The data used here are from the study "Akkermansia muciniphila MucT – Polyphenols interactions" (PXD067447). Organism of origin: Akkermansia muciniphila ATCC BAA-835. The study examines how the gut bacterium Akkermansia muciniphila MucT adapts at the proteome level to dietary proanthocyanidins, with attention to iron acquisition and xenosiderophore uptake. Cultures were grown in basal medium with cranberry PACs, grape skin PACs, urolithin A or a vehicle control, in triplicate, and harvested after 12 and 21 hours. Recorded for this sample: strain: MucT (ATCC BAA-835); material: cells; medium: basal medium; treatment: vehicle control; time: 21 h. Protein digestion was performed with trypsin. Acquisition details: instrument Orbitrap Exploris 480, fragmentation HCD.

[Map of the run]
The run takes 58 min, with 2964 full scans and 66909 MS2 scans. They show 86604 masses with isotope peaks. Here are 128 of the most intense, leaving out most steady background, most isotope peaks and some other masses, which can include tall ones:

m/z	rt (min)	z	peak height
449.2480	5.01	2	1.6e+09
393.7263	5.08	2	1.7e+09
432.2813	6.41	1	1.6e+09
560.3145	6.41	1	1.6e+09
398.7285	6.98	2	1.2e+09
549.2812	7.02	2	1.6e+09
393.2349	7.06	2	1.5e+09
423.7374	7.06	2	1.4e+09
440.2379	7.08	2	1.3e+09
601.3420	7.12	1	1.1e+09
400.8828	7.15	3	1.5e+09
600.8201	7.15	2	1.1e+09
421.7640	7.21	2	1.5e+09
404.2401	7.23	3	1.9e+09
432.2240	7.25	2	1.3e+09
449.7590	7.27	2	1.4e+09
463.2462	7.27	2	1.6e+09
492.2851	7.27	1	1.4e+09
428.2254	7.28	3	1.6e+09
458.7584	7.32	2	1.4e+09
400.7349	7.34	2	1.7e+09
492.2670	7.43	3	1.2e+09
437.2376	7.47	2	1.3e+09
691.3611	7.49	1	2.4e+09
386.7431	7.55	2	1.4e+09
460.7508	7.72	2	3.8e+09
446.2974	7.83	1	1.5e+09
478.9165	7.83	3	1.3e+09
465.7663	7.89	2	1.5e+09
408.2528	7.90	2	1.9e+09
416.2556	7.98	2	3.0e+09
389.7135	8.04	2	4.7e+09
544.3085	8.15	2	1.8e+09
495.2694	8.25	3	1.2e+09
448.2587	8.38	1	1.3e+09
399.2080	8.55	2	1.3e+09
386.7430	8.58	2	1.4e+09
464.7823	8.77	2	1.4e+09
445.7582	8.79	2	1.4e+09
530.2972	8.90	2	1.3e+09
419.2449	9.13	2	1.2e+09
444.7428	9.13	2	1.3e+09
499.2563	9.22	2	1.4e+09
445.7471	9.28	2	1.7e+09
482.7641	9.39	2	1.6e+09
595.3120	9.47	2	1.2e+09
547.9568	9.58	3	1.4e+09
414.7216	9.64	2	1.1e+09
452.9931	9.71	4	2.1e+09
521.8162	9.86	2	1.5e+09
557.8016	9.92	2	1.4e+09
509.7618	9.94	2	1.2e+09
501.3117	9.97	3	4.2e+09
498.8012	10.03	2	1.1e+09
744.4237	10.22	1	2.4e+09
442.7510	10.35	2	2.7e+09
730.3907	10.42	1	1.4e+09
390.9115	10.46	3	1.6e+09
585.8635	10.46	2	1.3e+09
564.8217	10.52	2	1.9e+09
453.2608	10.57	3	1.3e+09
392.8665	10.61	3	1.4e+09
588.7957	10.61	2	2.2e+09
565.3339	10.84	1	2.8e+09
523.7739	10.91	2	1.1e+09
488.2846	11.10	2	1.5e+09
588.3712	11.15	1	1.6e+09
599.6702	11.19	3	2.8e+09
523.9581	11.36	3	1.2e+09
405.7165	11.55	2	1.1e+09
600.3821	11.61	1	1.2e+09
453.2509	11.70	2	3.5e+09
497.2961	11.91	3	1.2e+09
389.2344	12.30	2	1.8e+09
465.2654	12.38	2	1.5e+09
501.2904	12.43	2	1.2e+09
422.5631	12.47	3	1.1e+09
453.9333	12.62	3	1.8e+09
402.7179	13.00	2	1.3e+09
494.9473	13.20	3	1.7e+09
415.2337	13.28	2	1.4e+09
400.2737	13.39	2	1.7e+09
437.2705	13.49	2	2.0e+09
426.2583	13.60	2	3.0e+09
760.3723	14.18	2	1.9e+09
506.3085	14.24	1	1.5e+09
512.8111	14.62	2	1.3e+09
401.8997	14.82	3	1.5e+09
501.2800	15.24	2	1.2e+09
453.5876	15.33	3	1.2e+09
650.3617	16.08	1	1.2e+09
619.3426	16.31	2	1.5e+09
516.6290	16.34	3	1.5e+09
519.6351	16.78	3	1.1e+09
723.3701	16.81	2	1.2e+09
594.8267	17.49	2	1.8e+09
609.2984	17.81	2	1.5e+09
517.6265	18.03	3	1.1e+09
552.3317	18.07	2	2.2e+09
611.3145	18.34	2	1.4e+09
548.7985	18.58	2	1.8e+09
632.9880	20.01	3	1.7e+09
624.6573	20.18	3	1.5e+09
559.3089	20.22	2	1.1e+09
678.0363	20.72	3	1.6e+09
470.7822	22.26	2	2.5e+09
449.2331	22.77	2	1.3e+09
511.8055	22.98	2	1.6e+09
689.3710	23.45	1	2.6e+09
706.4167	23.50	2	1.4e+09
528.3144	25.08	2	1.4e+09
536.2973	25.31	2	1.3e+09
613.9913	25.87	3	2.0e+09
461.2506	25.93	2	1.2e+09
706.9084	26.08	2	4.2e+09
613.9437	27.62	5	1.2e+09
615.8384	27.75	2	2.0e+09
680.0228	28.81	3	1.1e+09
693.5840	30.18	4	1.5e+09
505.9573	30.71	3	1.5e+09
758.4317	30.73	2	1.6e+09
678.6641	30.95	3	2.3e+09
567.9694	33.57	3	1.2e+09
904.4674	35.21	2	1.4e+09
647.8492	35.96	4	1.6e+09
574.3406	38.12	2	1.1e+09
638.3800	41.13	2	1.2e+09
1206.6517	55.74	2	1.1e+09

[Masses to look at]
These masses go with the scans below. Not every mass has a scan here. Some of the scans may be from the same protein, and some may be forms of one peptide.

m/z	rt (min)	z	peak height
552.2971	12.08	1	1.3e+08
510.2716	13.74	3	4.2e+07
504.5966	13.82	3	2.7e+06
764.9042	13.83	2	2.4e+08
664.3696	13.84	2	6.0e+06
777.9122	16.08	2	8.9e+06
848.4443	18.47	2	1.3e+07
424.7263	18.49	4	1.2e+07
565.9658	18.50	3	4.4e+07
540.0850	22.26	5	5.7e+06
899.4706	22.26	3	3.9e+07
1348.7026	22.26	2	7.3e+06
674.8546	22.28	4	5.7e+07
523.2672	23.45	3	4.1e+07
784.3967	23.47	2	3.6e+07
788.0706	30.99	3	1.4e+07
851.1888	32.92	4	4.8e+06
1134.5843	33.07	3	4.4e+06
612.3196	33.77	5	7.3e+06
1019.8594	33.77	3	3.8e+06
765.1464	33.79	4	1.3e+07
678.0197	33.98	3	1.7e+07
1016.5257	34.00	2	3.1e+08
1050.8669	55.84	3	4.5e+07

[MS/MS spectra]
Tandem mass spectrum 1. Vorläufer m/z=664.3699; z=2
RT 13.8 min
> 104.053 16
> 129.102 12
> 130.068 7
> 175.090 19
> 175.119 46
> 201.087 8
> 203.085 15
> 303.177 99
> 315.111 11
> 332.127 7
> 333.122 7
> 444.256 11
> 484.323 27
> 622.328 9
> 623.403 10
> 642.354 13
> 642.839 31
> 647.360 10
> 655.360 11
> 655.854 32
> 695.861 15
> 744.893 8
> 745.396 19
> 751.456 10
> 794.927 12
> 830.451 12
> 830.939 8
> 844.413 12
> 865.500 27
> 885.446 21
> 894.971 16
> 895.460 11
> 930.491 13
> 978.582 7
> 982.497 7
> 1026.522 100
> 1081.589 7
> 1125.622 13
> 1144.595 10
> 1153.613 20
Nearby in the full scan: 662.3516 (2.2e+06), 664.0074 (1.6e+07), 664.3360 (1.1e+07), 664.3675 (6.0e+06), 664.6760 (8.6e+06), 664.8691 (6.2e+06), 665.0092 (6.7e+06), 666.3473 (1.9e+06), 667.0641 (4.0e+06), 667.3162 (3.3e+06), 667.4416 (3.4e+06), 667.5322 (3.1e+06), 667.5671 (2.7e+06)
Peak identities: 175.119 is y1; 315.111 is b4-H2O; 333.122 is b4; 484.323 is y4; 623.403 is y5-NH3; 655.360 is prec-H2O²⁺; 655.854 is prec-NH3²⁺; 751.456 is y6-NH3; 844.413 is b8; 865.500 is y7-NH3; 978.582 is y8-NH3; 1081.589 is y9-NH3; 1125.622 is a11; 1153.613 is b11
Shortlist:
1) AGTCINQRPIVR: 0.85

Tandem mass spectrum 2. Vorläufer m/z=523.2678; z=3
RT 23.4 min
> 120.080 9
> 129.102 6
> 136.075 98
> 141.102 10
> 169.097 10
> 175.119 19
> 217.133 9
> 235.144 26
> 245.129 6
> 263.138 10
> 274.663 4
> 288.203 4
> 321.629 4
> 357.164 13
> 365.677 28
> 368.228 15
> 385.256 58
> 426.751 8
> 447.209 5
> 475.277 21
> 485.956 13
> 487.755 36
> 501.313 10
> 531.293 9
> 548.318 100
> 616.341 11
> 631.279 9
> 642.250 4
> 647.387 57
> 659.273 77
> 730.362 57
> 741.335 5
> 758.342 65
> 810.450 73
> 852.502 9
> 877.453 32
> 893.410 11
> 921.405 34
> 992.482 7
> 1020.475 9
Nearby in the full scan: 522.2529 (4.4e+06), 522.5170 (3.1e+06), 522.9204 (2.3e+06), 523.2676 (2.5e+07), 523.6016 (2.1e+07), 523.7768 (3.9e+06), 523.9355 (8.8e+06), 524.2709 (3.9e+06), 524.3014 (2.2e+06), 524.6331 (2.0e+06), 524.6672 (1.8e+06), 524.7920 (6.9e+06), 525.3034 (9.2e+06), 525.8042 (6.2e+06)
Peak identities: 136.075 is Y immonium; 175.119 is y1; 235.144 is int(VY-CO); 263.138 is int(VY); 274.663 is y4²⁺; 288.203 is y2; 321.629 is b6-NH3²⁺; 368.228 is y3-NH3; 385.256 is y3; 531.293 is y4-NH3; 548.318 is y4; 631.279 is a6; 642.250 is b6-NH3; 647.387 is y5; 659.273 is b6; 758.342 is b7; 810.450 is y6; 893.410 is a8; 921.405 is b8; 992.482 is a9; 1020.475 is b9
Shortlist:
1) TDRDNGVYVYPLR: 0.99

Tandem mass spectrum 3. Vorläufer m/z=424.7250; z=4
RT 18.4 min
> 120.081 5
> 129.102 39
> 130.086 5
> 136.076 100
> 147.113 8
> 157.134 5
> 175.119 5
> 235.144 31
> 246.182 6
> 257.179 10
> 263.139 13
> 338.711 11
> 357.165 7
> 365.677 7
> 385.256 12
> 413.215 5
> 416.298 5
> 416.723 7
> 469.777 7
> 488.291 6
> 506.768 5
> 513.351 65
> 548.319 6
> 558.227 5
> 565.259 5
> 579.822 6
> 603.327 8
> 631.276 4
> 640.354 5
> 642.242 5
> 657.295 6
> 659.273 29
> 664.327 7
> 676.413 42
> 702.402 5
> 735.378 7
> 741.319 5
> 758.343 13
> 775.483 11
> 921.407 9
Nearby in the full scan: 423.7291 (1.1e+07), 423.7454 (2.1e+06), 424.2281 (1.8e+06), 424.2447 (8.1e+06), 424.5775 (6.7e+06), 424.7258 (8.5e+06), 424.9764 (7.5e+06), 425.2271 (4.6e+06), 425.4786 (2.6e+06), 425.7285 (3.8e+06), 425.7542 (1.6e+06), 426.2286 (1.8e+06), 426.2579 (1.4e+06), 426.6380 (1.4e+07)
Relative to scan 2, the neutral mass is about 128.09 Da heavier. Shared peaks include that scan's b6, b7 and b8. Shifted by that mass, divided by the ion's charge: scan 2's y2 to 416.298 (y3 here), y3 to 513.351 (y4 here), y4 to 676.413 (y5 here), y4²⁺ to 338.711 (y5²⁺ here), y5 to 775.483 (y6 here).
Peak identities: 129.102 is y1-H2O; 130.086 is y1-NH3; 136.076 is Y immonium; 147.113 is y1; 235.144 is int(VY-CO); 257.179 is y4²⁺; 263.139 is int(VY); 338.711 is y5²⁺; 416.298 is y3; 469.777 is y7²⁺; 513.351 is y4; 631.276 is a6; 642.242 is b6-NH3; 659.273 is b6; 676.413 is y5; 741.319 is b7-NH3; 758.343 is b7; 775.483 is y6; 921.407 is b8
Shortlist:
1) TDRDNGVYVYPLRK: 0.99

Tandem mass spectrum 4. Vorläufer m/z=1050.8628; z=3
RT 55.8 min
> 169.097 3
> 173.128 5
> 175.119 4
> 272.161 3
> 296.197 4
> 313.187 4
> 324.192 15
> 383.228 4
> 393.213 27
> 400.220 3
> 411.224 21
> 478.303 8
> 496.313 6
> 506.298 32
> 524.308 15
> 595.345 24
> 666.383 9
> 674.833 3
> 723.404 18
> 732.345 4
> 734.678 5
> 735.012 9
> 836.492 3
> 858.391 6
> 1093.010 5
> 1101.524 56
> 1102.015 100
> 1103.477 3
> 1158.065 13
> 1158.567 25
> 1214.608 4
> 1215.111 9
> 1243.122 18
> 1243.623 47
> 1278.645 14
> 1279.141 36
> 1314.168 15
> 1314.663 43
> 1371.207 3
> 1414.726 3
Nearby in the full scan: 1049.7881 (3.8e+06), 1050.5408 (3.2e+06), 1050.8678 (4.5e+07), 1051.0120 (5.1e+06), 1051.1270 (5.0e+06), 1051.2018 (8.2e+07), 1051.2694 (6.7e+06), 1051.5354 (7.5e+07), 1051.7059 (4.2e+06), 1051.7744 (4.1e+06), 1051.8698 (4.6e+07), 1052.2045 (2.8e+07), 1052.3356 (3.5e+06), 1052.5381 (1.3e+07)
Peak identities: 175.119 is y1; 272.161 is int(SIA); 296.197 is a3; 313.187 is int(IAAG); 324.192 is b3; 383.228 is a4; 393.213 is b4-H2O; 411.224 is b4; 496.313 is a5; 506.298 is b5-H2O; 524.308 is b5; 595.345 is b6; 666.383 is b7; 674.833 is y12²⁺; 723.404 is b8; 732.345 is y13²⁺; 836.492 is b9; 858.391 is y15²⁺; 1093.010 is y19-NH3²⁺; 1101.524 is y19²⁺; 1158.065 is y20²⁺; 1158.567 is y20²⁺ iso1; 1214.608 is y21²⁺; 1215.111 is y21²⁺ iso1; 1243.122 is y22²⁺; 1243.623 is y22²⁺ iso1
Shortlist:
1) [Gln->pyro-Glu]-QLVSIAAGLIPFLEHDDANRALMGSNMQR: 0.90

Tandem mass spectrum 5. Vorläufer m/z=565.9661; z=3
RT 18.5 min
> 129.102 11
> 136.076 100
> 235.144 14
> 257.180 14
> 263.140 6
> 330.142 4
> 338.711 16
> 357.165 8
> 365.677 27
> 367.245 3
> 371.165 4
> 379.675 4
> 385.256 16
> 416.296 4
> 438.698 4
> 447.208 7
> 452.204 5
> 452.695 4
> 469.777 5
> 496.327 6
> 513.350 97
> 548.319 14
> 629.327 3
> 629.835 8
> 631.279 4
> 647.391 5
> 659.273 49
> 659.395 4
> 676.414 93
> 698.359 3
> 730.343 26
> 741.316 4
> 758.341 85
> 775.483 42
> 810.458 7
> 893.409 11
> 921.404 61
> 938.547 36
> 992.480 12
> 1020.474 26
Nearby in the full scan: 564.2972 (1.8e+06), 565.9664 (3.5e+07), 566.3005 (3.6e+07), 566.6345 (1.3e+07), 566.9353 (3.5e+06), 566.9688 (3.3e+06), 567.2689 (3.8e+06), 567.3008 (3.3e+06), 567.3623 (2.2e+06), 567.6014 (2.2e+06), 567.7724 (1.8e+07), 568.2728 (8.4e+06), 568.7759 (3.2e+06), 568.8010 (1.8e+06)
The same neutral mass as scan 3, at another charge and at about the same time. Recurring here: that scan's b8, y3, y4, y4²⁺, y5, y5²⁺, y6 and y7²⁺.
Peak identities: 129.102 is y1-H2O; 136.076 is Y immonium; 235.144 is int(VY-CO); 257.180 is y4²⁺; 263.140 is int(VY); 330.142 is b6²⁺; 338.711 is y5²⁺; 367.245 is int(PLR); 371.165 is b7-NH3²⁺; 379.675 is b7²⁺; 416.296 is y3; 452.204 is b8-H2O²⁺; 452.695 is b8-NH3²⁺; 469.777 is y7²⁺; 496.327 is y4-NH3; 513.350 is y4; 631.279 is a6; 659.273 is b6; 676.414 is y5; 730.343 is a7; 741.316 is b7-NH3; 758.341 is b7; 775.483 is y6; 893.409 is a8; 921.404 is b8; 938.547 is y7; 992.480 is a9; 1020.474 is b9
Shortlist:
1) TDRDNGVYVYPLRK: 0.90

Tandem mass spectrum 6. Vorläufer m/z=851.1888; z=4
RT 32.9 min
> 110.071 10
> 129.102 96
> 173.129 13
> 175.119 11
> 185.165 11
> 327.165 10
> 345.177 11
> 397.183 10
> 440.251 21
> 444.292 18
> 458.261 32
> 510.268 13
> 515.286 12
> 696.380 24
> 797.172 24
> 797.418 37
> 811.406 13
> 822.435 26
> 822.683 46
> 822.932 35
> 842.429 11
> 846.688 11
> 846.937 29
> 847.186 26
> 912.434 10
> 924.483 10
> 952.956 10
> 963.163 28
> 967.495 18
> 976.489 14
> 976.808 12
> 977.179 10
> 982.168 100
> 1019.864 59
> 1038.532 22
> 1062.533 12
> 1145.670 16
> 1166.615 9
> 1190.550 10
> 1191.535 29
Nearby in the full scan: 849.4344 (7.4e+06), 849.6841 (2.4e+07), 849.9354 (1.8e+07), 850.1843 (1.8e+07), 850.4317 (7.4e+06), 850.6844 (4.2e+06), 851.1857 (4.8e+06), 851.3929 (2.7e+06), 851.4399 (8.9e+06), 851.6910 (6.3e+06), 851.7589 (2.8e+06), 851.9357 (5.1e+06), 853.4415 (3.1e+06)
Peak identities: 110.071 is H immonium; 175.119 is y1; 327.165 is b3-H2O; 345.177 is b3; 440.251 is b4-H2O; 444.292 is y4; 458.261 is b4; 515.286 is b5; 696.380 is y6; 797.172 is y29⁴⁺; 797.418 is y29⁴⁺ iso1; 811.406 is y7; 822.435 is y30⁴⁺; 822.683 is y30⁴⁺ iso1; 822.932 is y30⁴⁺ iso2; 846.688 is prec-H2O⁴⁺; 846.937 is prec-NH3⁴⁺; 847.186 is prec-NH3⁴⁺ iso1; 924.483 is y8; 952.956 is b18-H2O²⁺; 963.163 is y26³⁺; 967.495 is y18²⁺; 982.168 is y27³⁺; 1019.864 is y28³⁺; 1038.532 is y9; 1166.615 is y10
Shortlist:
1) DTKLGPEEITRDIPNAGDEALKNLDHDGVIR: 0.90

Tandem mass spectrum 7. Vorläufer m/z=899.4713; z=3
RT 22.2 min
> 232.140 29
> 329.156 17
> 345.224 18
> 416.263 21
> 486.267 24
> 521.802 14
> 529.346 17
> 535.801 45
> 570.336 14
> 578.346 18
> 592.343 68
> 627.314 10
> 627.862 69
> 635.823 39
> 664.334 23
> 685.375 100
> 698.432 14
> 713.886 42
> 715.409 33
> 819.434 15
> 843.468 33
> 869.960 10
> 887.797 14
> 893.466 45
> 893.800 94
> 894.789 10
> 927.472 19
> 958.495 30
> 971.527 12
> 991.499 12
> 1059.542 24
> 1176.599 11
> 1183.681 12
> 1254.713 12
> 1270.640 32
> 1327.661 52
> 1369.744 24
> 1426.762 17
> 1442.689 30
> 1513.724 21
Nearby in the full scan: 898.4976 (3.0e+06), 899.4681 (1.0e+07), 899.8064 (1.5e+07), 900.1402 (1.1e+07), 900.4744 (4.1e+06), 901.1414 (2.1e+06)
Peak identities: 232.140 is y2; 329.156 is b3; 345.224 is y3; 416.263 is y4; 486.267 is b9²⁺; 529.346 is y5; 535.801 is b10²⁺; 570.336 is b5; 592.343 is b11²⁺; 627.314 is y12-NH3²⁺; 627.862 is b12²⁺; 635.823 is y12²⁺; 664.334 is y13²⁺; 685.375 is b13²⁺; 698.432 is b6; 713.886 is b14²⁺; 715.409 is y7; 819.434 is b16²⁺; 843.468 is y8; 869.960 is b17²⁺; 893.466 is prec-H2O³⁺; 893.800 is prec-NH3³⁺; 927.472 is b18²⁺; 958.495 is y9; 971.527 is b9; 991.499 is b19²⁺; 1059.542 is y10; 1176.599 is b23²⁺; 1183.681 is b11; 1254.713 is b12; 1270.640 is y12; 1327.661 is y13; 1369.744 is b13; 1426.762 is b14; 1442.689 is y14; 1513.724 is y15
Shortlist:
1) RGDKIKTGDVLADGPNTDQGELALGR: 0.99

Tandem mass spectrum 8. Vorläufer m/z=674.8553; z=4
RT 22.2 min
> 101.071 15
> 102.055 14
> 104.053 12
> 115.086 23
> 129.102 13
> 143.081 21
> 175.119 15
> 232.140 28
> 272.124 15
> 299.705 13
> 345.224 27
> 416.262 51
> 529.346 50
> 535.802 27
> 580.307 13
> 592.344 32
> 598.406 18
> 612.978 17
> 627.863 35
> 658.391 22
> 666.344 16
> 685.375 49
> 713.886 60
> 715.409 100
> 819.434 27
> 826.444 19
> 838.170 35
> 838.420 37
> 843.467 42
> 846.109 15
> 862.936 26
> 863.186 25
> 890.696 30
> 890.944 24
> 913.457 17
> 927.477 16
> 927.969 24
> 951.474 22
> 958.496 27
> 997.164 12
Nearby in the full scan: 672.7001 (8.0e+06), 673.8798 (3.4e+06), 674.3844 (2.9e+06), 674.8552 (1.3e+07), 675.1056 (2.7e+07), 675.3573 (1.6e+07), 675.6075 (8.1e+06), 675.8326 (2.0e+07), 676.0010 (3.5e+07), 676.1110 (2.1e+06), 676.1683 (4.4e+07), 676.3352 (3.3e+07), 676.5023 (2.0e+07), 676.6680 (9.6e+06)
Same neutral mass as scan 7, at another charge and at about the same time. Recurring here: scan 7's b18²⁺, y2, y3, y4, y5, y7, y8 and y9.
Peak identities: 101.071 is Q immonium; 102.055 is E immonium; 175.119 is y1; 232.140 is y2; 272.124 is int(GDV); 345.224 is y3; 416.262 is y4; 529.346 is y5; 535.802 is b10²⁺; 580.307 is b17³⁺; 592.344 is b11²⁺; 627.863 is b12²⁺; 658.391 is y6; 685.375 is b13²⁺; 713.886 is b14²⁺; 715.409 is y7; 819.434 is b16²⁺; 826.444 is y8-NH3; 843.467 is y8; 927.477 is b18²⁺; 958.496 is y9
Shortlist:
1) RGDKIKTGDVLADGPNTDQGELALGR: 0.99

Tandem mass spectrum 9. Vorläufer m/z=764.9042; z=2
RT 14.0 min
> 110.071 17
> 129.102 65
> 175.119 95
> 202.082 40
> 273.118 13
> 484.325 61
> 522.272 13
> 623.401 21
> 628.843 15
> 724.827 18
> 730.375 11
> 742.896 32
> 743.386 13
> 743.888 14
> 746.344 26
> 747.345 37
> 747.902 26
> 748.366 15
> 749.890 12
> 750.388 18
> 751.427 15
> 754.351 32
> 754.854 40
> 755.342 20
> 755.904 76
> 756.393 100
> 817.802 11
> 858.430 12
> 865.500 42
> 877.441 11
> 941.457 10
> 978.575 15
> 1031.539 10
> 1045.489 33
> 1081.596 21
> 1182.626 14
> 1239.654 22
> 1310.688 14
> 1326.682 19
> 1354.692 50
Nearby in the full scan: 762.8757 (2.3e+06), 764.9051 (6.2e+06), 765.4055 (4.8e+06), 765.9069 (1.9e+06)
Against scan 1, this peptide measures about 201.07 Da heavier. The two peak together, so the shorter may have broken off the longer in the ion source. Recurring here: that scan's y1 and y4. Moved by the same mass: that scan's b8 to 1045.489 (b10 here), b11 to 1354.692 (b13 here).
Peak identities: 175.119 is y1; 202.082 is b2; 273.118 is b3; 484.325 is y4; 623.401 is y5-NH3; 628.843 is y11²⁺; 755.904 is prec-H2O²⁺; 756.393 is prec-NH3²⁺; 865.500 is y7-NH3; 978.575 is y8-NH3; 1045.489 is b10; 1081.596 is y9-NH3; 1182.626 is y10-NH3; 1239.654 is y11-NH3; 1310.688 is y12-NH3; 1354.692 is b13
Shortlist:
1) SNAGTCINQRPIVR: 0.90

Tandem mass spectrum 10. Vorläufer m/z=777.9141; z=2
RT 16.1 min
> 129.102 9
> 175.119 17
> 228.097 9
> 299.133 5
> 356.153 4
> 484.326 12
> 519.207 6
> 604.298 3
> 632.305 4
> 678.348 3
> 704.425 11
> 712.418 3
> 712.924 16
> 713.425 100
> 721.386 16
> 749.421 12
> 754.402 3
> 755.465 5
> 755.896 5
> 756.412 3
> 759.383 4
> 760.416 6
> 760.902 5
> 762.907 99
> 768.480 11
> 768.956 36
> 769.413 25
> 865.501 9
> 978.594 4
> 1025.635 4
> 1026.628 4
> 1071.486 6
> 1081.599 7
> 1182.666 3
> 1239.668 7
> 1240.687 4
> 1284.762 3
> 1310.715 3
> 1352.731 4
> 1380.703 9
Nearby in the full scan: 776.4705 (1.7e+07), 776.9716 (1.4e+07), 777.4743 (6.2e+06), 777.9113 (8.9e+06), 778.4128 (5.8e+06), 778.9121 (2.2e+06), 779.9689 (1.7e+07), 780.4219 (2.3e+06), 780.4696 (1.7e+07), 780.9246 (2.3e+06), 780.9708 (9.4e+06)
Against scan 9, the neutral mass is about 26.02 Da heavier. Recurring here: scan 9's y1 and y4. Shifted by that mass: that scan's b2 to 228.097, b3 to 299.133, b10 to 1071.486, b13 to 1380.703.
Peak identities: 175.119 is y1; 228.097 is b2; 299.133 is b3; 356.153 is b4; 484.326 is y4; 632.305 is b12-H2O²⁺; 721.386 is y13²⁺; 768.480 is y6; 865.501 is y7-NH3; 978.594 is y8-NH3; 1071.486 is b10; 1081.599 is y9-NH3; 1239.668 is y11-NH3; 1310.715 is y12-NH3; 1380.703 is b13
Shortlist:
1) [Delta:H(2)C(2)]-SNAGTCINQRPIVR: 0.85

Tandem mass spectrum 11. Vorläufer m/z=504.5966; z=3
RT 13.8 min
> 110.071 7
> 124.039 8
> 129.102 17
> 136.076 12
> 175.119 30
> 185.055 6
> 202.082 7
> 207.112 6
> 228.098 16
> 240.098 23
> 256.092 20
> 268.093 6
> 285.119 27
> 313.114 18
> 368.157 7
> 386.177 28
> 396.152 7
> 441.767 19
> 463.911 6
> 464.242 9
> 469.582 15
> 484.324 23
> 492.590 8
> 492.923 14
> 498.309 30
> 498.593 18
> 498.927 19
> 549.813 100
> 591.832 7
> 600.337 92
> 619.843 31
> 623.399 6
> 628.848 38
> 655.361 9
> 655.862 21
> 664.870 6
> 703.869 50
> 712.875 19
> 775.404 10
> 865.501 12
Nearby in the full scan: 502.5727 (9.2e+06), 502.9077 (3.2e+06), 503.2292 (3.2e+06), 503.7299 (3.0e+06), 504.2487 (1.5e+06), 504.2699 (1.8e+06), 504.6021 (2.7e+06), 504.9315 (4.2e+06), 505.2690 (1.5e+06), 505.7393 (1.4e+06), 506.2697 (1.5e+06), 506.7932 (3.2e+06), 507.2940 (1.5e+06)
Peak identities: no assignments
Shortlist: unassigned

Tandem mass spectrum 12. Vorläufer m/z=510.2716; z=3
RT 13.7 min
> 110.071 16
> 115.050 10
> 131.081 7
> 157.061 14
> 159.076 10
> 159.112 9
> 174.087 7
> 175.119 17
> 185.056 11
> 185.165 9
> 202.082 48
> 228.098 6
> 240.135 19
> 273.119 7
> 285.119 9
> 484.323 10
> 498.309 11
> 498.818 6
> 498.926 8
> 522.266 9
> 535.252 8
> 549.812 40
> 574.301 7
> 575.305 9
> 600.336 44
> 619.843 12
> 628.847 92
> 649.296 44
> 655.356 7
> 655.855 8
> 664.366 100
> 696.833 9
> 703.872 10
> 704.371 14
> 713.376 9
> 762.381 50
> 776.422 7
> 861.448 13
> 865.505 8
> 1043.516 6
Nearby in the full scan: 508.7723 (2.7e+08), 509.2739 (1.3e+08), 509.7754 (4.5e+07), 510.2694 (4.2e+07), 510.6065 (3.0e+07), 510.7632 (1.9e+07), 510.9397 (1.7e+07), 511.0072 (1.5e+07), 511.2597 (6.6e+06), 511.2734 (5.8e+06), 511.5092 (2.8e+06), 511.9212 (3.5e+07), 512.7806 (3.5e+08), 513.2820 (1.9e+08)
The same neutral mass as scan 9, in a different charge state and at about the same time. Recurring here: scan 9's b2, b3, y1, y4 and y11²⁺.
Peak identities: 131.081 is int(GT-CO); 159.076 is int(GT); 174.087 is a2; 175.119 is y1; 185.056 is b2-NH3; 202.082 is b2; 273.119 is b3; 484.323 is y4; 498.309 is y8²⁺; 549.812 is y9²⁺; 600.336 is y10²⁺; 619.843 is y11-H2O²⁺; 628.847 is y11²⁺; 655.356 is y12-H2O²⁺; 655.855 is y12-NH3²⁺; 664.366 is y12²⁺; 865.505 is y7-NH3
Shortlist:
1) SNAGTCINQRPIVR: 0.99

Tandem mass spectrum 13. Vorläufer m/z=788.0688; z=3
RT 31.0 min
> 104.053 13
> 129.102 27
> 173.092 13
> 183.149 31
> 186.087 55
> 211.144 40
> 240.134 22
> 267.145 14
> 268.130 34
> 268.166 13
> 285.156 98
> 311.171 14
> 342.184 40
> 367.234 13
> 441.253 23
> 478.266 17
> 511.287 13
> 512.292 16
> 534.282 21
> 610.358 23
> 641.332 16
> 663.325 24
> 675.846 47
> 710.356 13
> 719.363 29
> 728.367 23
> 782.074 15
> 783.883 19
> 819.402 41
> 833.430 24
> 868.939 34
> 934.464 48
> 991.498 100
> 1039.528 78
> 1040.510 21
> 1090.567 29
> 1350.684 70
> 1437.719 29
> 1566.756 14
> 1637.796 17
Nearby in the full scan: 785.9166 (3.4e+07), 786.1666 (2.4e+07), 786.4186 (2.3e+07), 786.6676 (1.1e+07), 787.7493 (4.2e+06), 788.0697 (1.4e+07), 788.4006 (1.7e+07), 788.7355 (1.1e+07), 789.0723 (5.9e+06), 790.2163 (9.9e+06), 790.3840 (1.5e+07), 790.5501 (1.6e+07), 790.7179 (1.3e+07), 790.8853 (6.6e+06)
Peak identities: 104.053 is M immonium; 183.149 is int(PL-CO); 186.087 is b2; 211.144 is int(PL); 267.145 is b3-H2O; 268.130 is b3-NH3; 285.156 is b3; 342.184 is int(PLM); 367.234 is int(GVPL); 441.253 is int(VPLM); 478.266 is b5-NH3; 512.292 is int(PLMVA); 534.282 is y5; 641.332 is int(PLMVAE); 663.325 is y6; 675.846 is y13²⁺; 710.356 is y14-H2O²⁺; 719.363 is y14²⁺; 783.883 is y15²⁺; 819.402 is y16²⁺; 833.430 is y8; 868.939 is y17²⁺; 991.498 is y10; 1039.528 is y20²⁺; 1090.567 is y11; 1350.684 is y13; 1437.719 is y14; 1566.756 is y15; 1637.796 is y16
Shortlist:
1) QGVPLMVAESPYVGTGIEGKCAR: 0.99

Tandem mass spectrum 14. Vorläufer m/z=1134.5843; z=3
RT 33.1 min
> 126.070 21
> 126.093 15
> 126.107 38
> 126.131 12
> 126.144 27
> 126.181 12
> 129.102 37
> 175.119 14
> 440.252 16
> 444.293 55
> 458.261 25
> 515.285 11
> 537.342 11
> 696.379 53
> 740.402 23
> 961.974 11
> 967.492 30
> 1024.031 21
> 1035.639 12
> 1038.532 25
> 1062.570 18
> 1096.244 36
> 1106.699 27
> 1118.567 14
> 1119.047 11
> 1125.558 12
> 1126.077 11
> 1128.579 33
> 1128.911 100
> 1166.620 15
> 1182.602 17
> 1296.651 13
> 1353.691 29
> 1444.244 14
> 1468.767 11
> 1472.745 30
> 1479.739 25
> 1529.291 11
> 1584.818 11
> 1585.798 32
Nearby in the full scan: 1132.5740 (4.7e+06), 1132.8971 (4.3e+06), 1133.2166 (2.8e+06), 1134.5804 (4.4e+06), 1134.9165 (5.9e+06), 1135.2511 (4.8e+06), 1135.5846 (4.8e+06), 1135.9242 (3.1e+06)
Same neutral mass as scan 6, in a different charge state and at about the same time. The peaks in common include scan 6's b4, b5, y1, y4, y6, y9, y10 and y18²⁺.
Peak identities: 175.119 is y1; 440.252 is b4-H2O; 444.293 is y4; 458.261 is b4; 515.285 is b5; 696.379 is y6; 740.402 is y13²⁺; 961.974 is b18²⁺; 967.492 is y18²⁺; 1024.031 is y19²⁺; 1038.532 is y9; 1096.244 is y30³⁺; 1118.567 is b21²⁺; 1128.579 is prec-H2O³⁺; 1128.911 is prec-NH3³⁺; 1166.620 is y10; 1182.602 is b22²⁺; 1353.691 is b25²⁺; 1444.244 is y26²⁺; 1468.767 is b13; 1472.745 is y27²⁺; 1479.739 is b27²⁺; 1529.291 is y28²⁺; 1584.818 is y29-NH3²⁺
Shortlist:
1) DTKLGPEEITRDIPNAGDEALKNLDHDGVIR: 0.90

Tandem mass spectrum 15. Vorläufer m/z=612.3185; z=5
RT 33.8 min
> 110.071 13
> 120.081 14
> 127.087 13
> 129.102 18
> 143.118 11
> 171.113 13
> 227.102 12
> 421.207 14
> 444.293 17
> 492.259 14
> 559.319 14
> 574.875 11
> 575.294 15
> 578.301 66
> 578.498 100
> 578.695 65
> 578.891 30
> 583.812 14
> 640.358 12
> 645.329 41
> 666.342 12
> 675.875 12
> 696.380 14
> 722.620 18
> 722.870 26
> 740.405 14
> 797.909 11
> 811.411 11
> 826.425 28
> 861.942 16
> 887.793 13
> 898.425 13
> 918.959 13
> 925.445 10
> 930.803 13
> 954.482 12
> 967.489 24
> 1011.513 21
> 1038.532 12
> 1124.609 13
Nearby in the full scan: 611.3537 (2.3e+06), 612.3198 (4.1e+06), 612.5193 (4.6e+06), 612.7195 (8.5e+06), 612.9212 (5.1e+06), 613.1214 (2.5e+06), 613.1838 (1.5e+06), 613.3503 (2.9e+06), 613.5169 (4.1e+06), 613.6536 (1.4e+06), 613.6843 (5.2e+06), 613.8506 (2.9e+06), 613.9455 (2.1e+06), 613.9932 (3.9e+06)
Against scan 6, this peptide measures about 344.17 Da lighter. The peaks in common include that scan's y4, y6, y7, y9 and y18²⁺. Shifted by that mass: scan 6's b5 to 171.113 (b2 here).
Peak identities: 110.071 is H immonium; 143.118 is a2; 171.113 is b2; 227.102 is int(PE); 444.293 is y4; 559.319 is y5; 578.301 is y26⁵⁺; 578.498 is y26⁵⁺ iso1; 578.695 is y26⁵⁺ iso2; 578.891 is y26⁵⁺ iso3; 583.812 is y10²⁺; 640.358 is y11²⁺; 645.329 is y18³⁺; 675.875 is y12²⁺; 696.380 is y6; 740.405 is y13²⁺; 797.909 is y14²⁺; 811.411 is y7; 826.425 is y15²⁺; 861.942 is y16²⁺; 887.793 is y24³⁺; 918.959 is y17²⁺; 930.803 is y25³⁺; 967.489 is y18²⁺; 1011.513 is b9; 1038.532 is y9; 1124.609 is b10
Shortlist:
1) LGPEEITRDIPNAGDEALKNLDHDGVIR: 0.99

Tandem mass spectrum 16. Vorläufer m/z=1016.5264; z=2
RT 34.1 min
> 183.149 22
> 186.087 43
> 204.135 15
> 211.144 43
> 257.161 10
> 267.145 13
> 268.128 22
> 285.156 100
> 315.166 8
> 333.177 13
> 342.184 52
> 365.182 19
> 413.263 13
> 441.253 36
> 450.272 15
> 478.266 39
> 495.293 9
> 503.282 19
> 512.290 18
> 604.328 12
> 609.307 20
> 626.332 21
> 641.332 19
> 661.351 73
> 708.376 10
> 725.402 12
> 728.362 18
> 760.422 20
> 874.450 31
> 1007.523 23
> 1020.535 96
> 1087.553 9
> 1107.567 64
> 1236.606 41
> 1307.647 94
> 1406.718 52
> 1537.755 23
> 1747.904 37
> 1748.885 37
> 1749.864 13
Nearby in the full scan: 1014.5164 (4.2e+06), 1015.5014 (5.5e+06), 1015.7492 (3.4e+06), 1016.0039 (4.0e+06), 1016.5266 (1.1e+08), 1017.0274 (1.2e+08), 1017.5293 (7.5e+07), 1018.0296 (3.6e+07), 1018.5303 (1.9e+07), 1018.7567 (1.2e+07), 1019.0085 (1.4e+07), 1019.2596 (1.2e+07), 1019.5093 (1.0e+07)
Against scan 13, the neutral mass is about 330.15 Da lighter. The peaks in common include that scan's b2 and b3. Shifted by that mass: that scan's y5 to 204.135 (y2 here), y6 to 333.177 (y3 here), y8 to 503.282 (y5 here), y10 to 661.351 (y7 here), y11 to 760.422 (y8 here).
Peak identities: 183.149 is int(PL-CO); 186.087 is b2; 204.135 is y2; 211.144 is int(PL); 257.161 is a3; 267.145 is b3-H2O; 268.128 is b3-NH3; 285.156 is b3; 315.166 is y3-H2O; 333.177 is y3; 342.184 is int(PLM); 365.182 is b4-NH3; 441.253 is int(VPLM); 478.266 is b5-NH3; 495.293 is b5; 503.282 is y5; 512.290 is int(PLMVA); 604.328 is y6; 609.307 is b6-NH3; 626.332 is b6; 641.332 is int(PLMVAE); 661.351 is y7; 708.376 is b7-NH3; 725.402 is b7; 760.422 is y8; 874.450 is y17²⁺; 1007.523 is prec-H2O²⁺; 1020.535 is y10; 1107.567 is y11; 1236.606 is y12; 1307.647 is y13; 1406.718 is y14; 1537.755 is y15; 1747.904 is y17
Shortlist:
1) QGVPLMVAESPYVGTGIEGK: 0.99

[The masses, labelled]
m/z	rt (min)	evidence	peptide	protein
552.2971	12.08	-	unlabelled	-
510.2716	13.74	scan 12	SNAGTCINQRPIVR	rpoB
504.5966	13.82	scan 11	unlabelled	-
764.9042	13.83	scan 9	SNAGTCINQRPIVR	rpoB
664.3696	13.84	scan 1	AGTCINQRPIVR	rpoB
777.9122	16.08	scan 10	[Delta:H(2)C(2)]-SNAGTCINQRPIVR	rpoB
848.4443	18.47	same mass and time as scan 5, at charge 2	TDRDNGVYVYPLRK	rpoB
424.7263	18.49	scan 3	TDRDNGVYVYPLRK	rpoB
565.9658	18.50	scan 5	TDRDNGVYVYPLRK	rpoB
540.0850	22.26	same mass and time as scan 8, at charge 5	RGDKIKTGDVLADGPNTDQGELALGR	rpoB
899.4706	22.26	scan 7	RGDKIKTGDVLADGPNTDQGELALGR	rpoB
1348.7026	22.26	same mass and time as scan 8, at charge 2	RGDKIKTGDVLADGPNTDQGELALGR	rpoB
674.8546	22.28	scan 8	RGDKIKTGDVLADGPNTDQGELALGR	rpoB
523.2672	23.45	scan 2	TDRDNGVYVYPLR	rpoB
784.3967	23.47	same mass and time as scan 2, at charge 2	TDRDNGVYVYPLR	rpoB
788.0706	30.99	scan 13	QGVPLMVAESPYVGTGIEGKCAR	rpoB
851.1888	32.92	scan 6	DTKLGPEEITRDIPNAGDEALKNLDHDGVIR	rpoB
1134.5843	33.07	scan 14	DTKLGPEEITRDIPNAGDEALKNLDHDGVIR	rpoB
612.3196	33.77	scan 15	LGPEEITRDIPNAGDEALKNLDHDGVIR	rpoB
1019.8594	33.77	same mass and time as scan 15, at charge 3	LGPEEITRDIPNAGDEALKNLDHDGVIR	rpoB
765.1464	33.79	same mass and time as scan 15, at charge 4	LGPEEITRDIPNAGDEALKNLDHDGVIR	rpoB
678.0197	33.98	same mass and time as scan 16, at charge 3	QGVPLMVAESPYVGTGIEGK	rpoB
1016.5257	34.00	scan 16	QGVPLMVAESPYVGTGIEGK	rpoB
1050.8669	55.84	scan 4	[Gln->pyro-Glu]-QLVSIAAGLIPFLEHDDANRALMGSNMQR	rpoB

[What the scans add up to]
- Scans 1, 2, 3, 4, 5, 6, 7, 8, 9, 10, 12, 13, 14, 15 and 16: 10 peptides of DNA-directed RNA polymerase subunit beta (rpoB, B2UQY2). These scans cover residues 593-644, 690-703, 707-746 and 790-820 of its 1312 residues.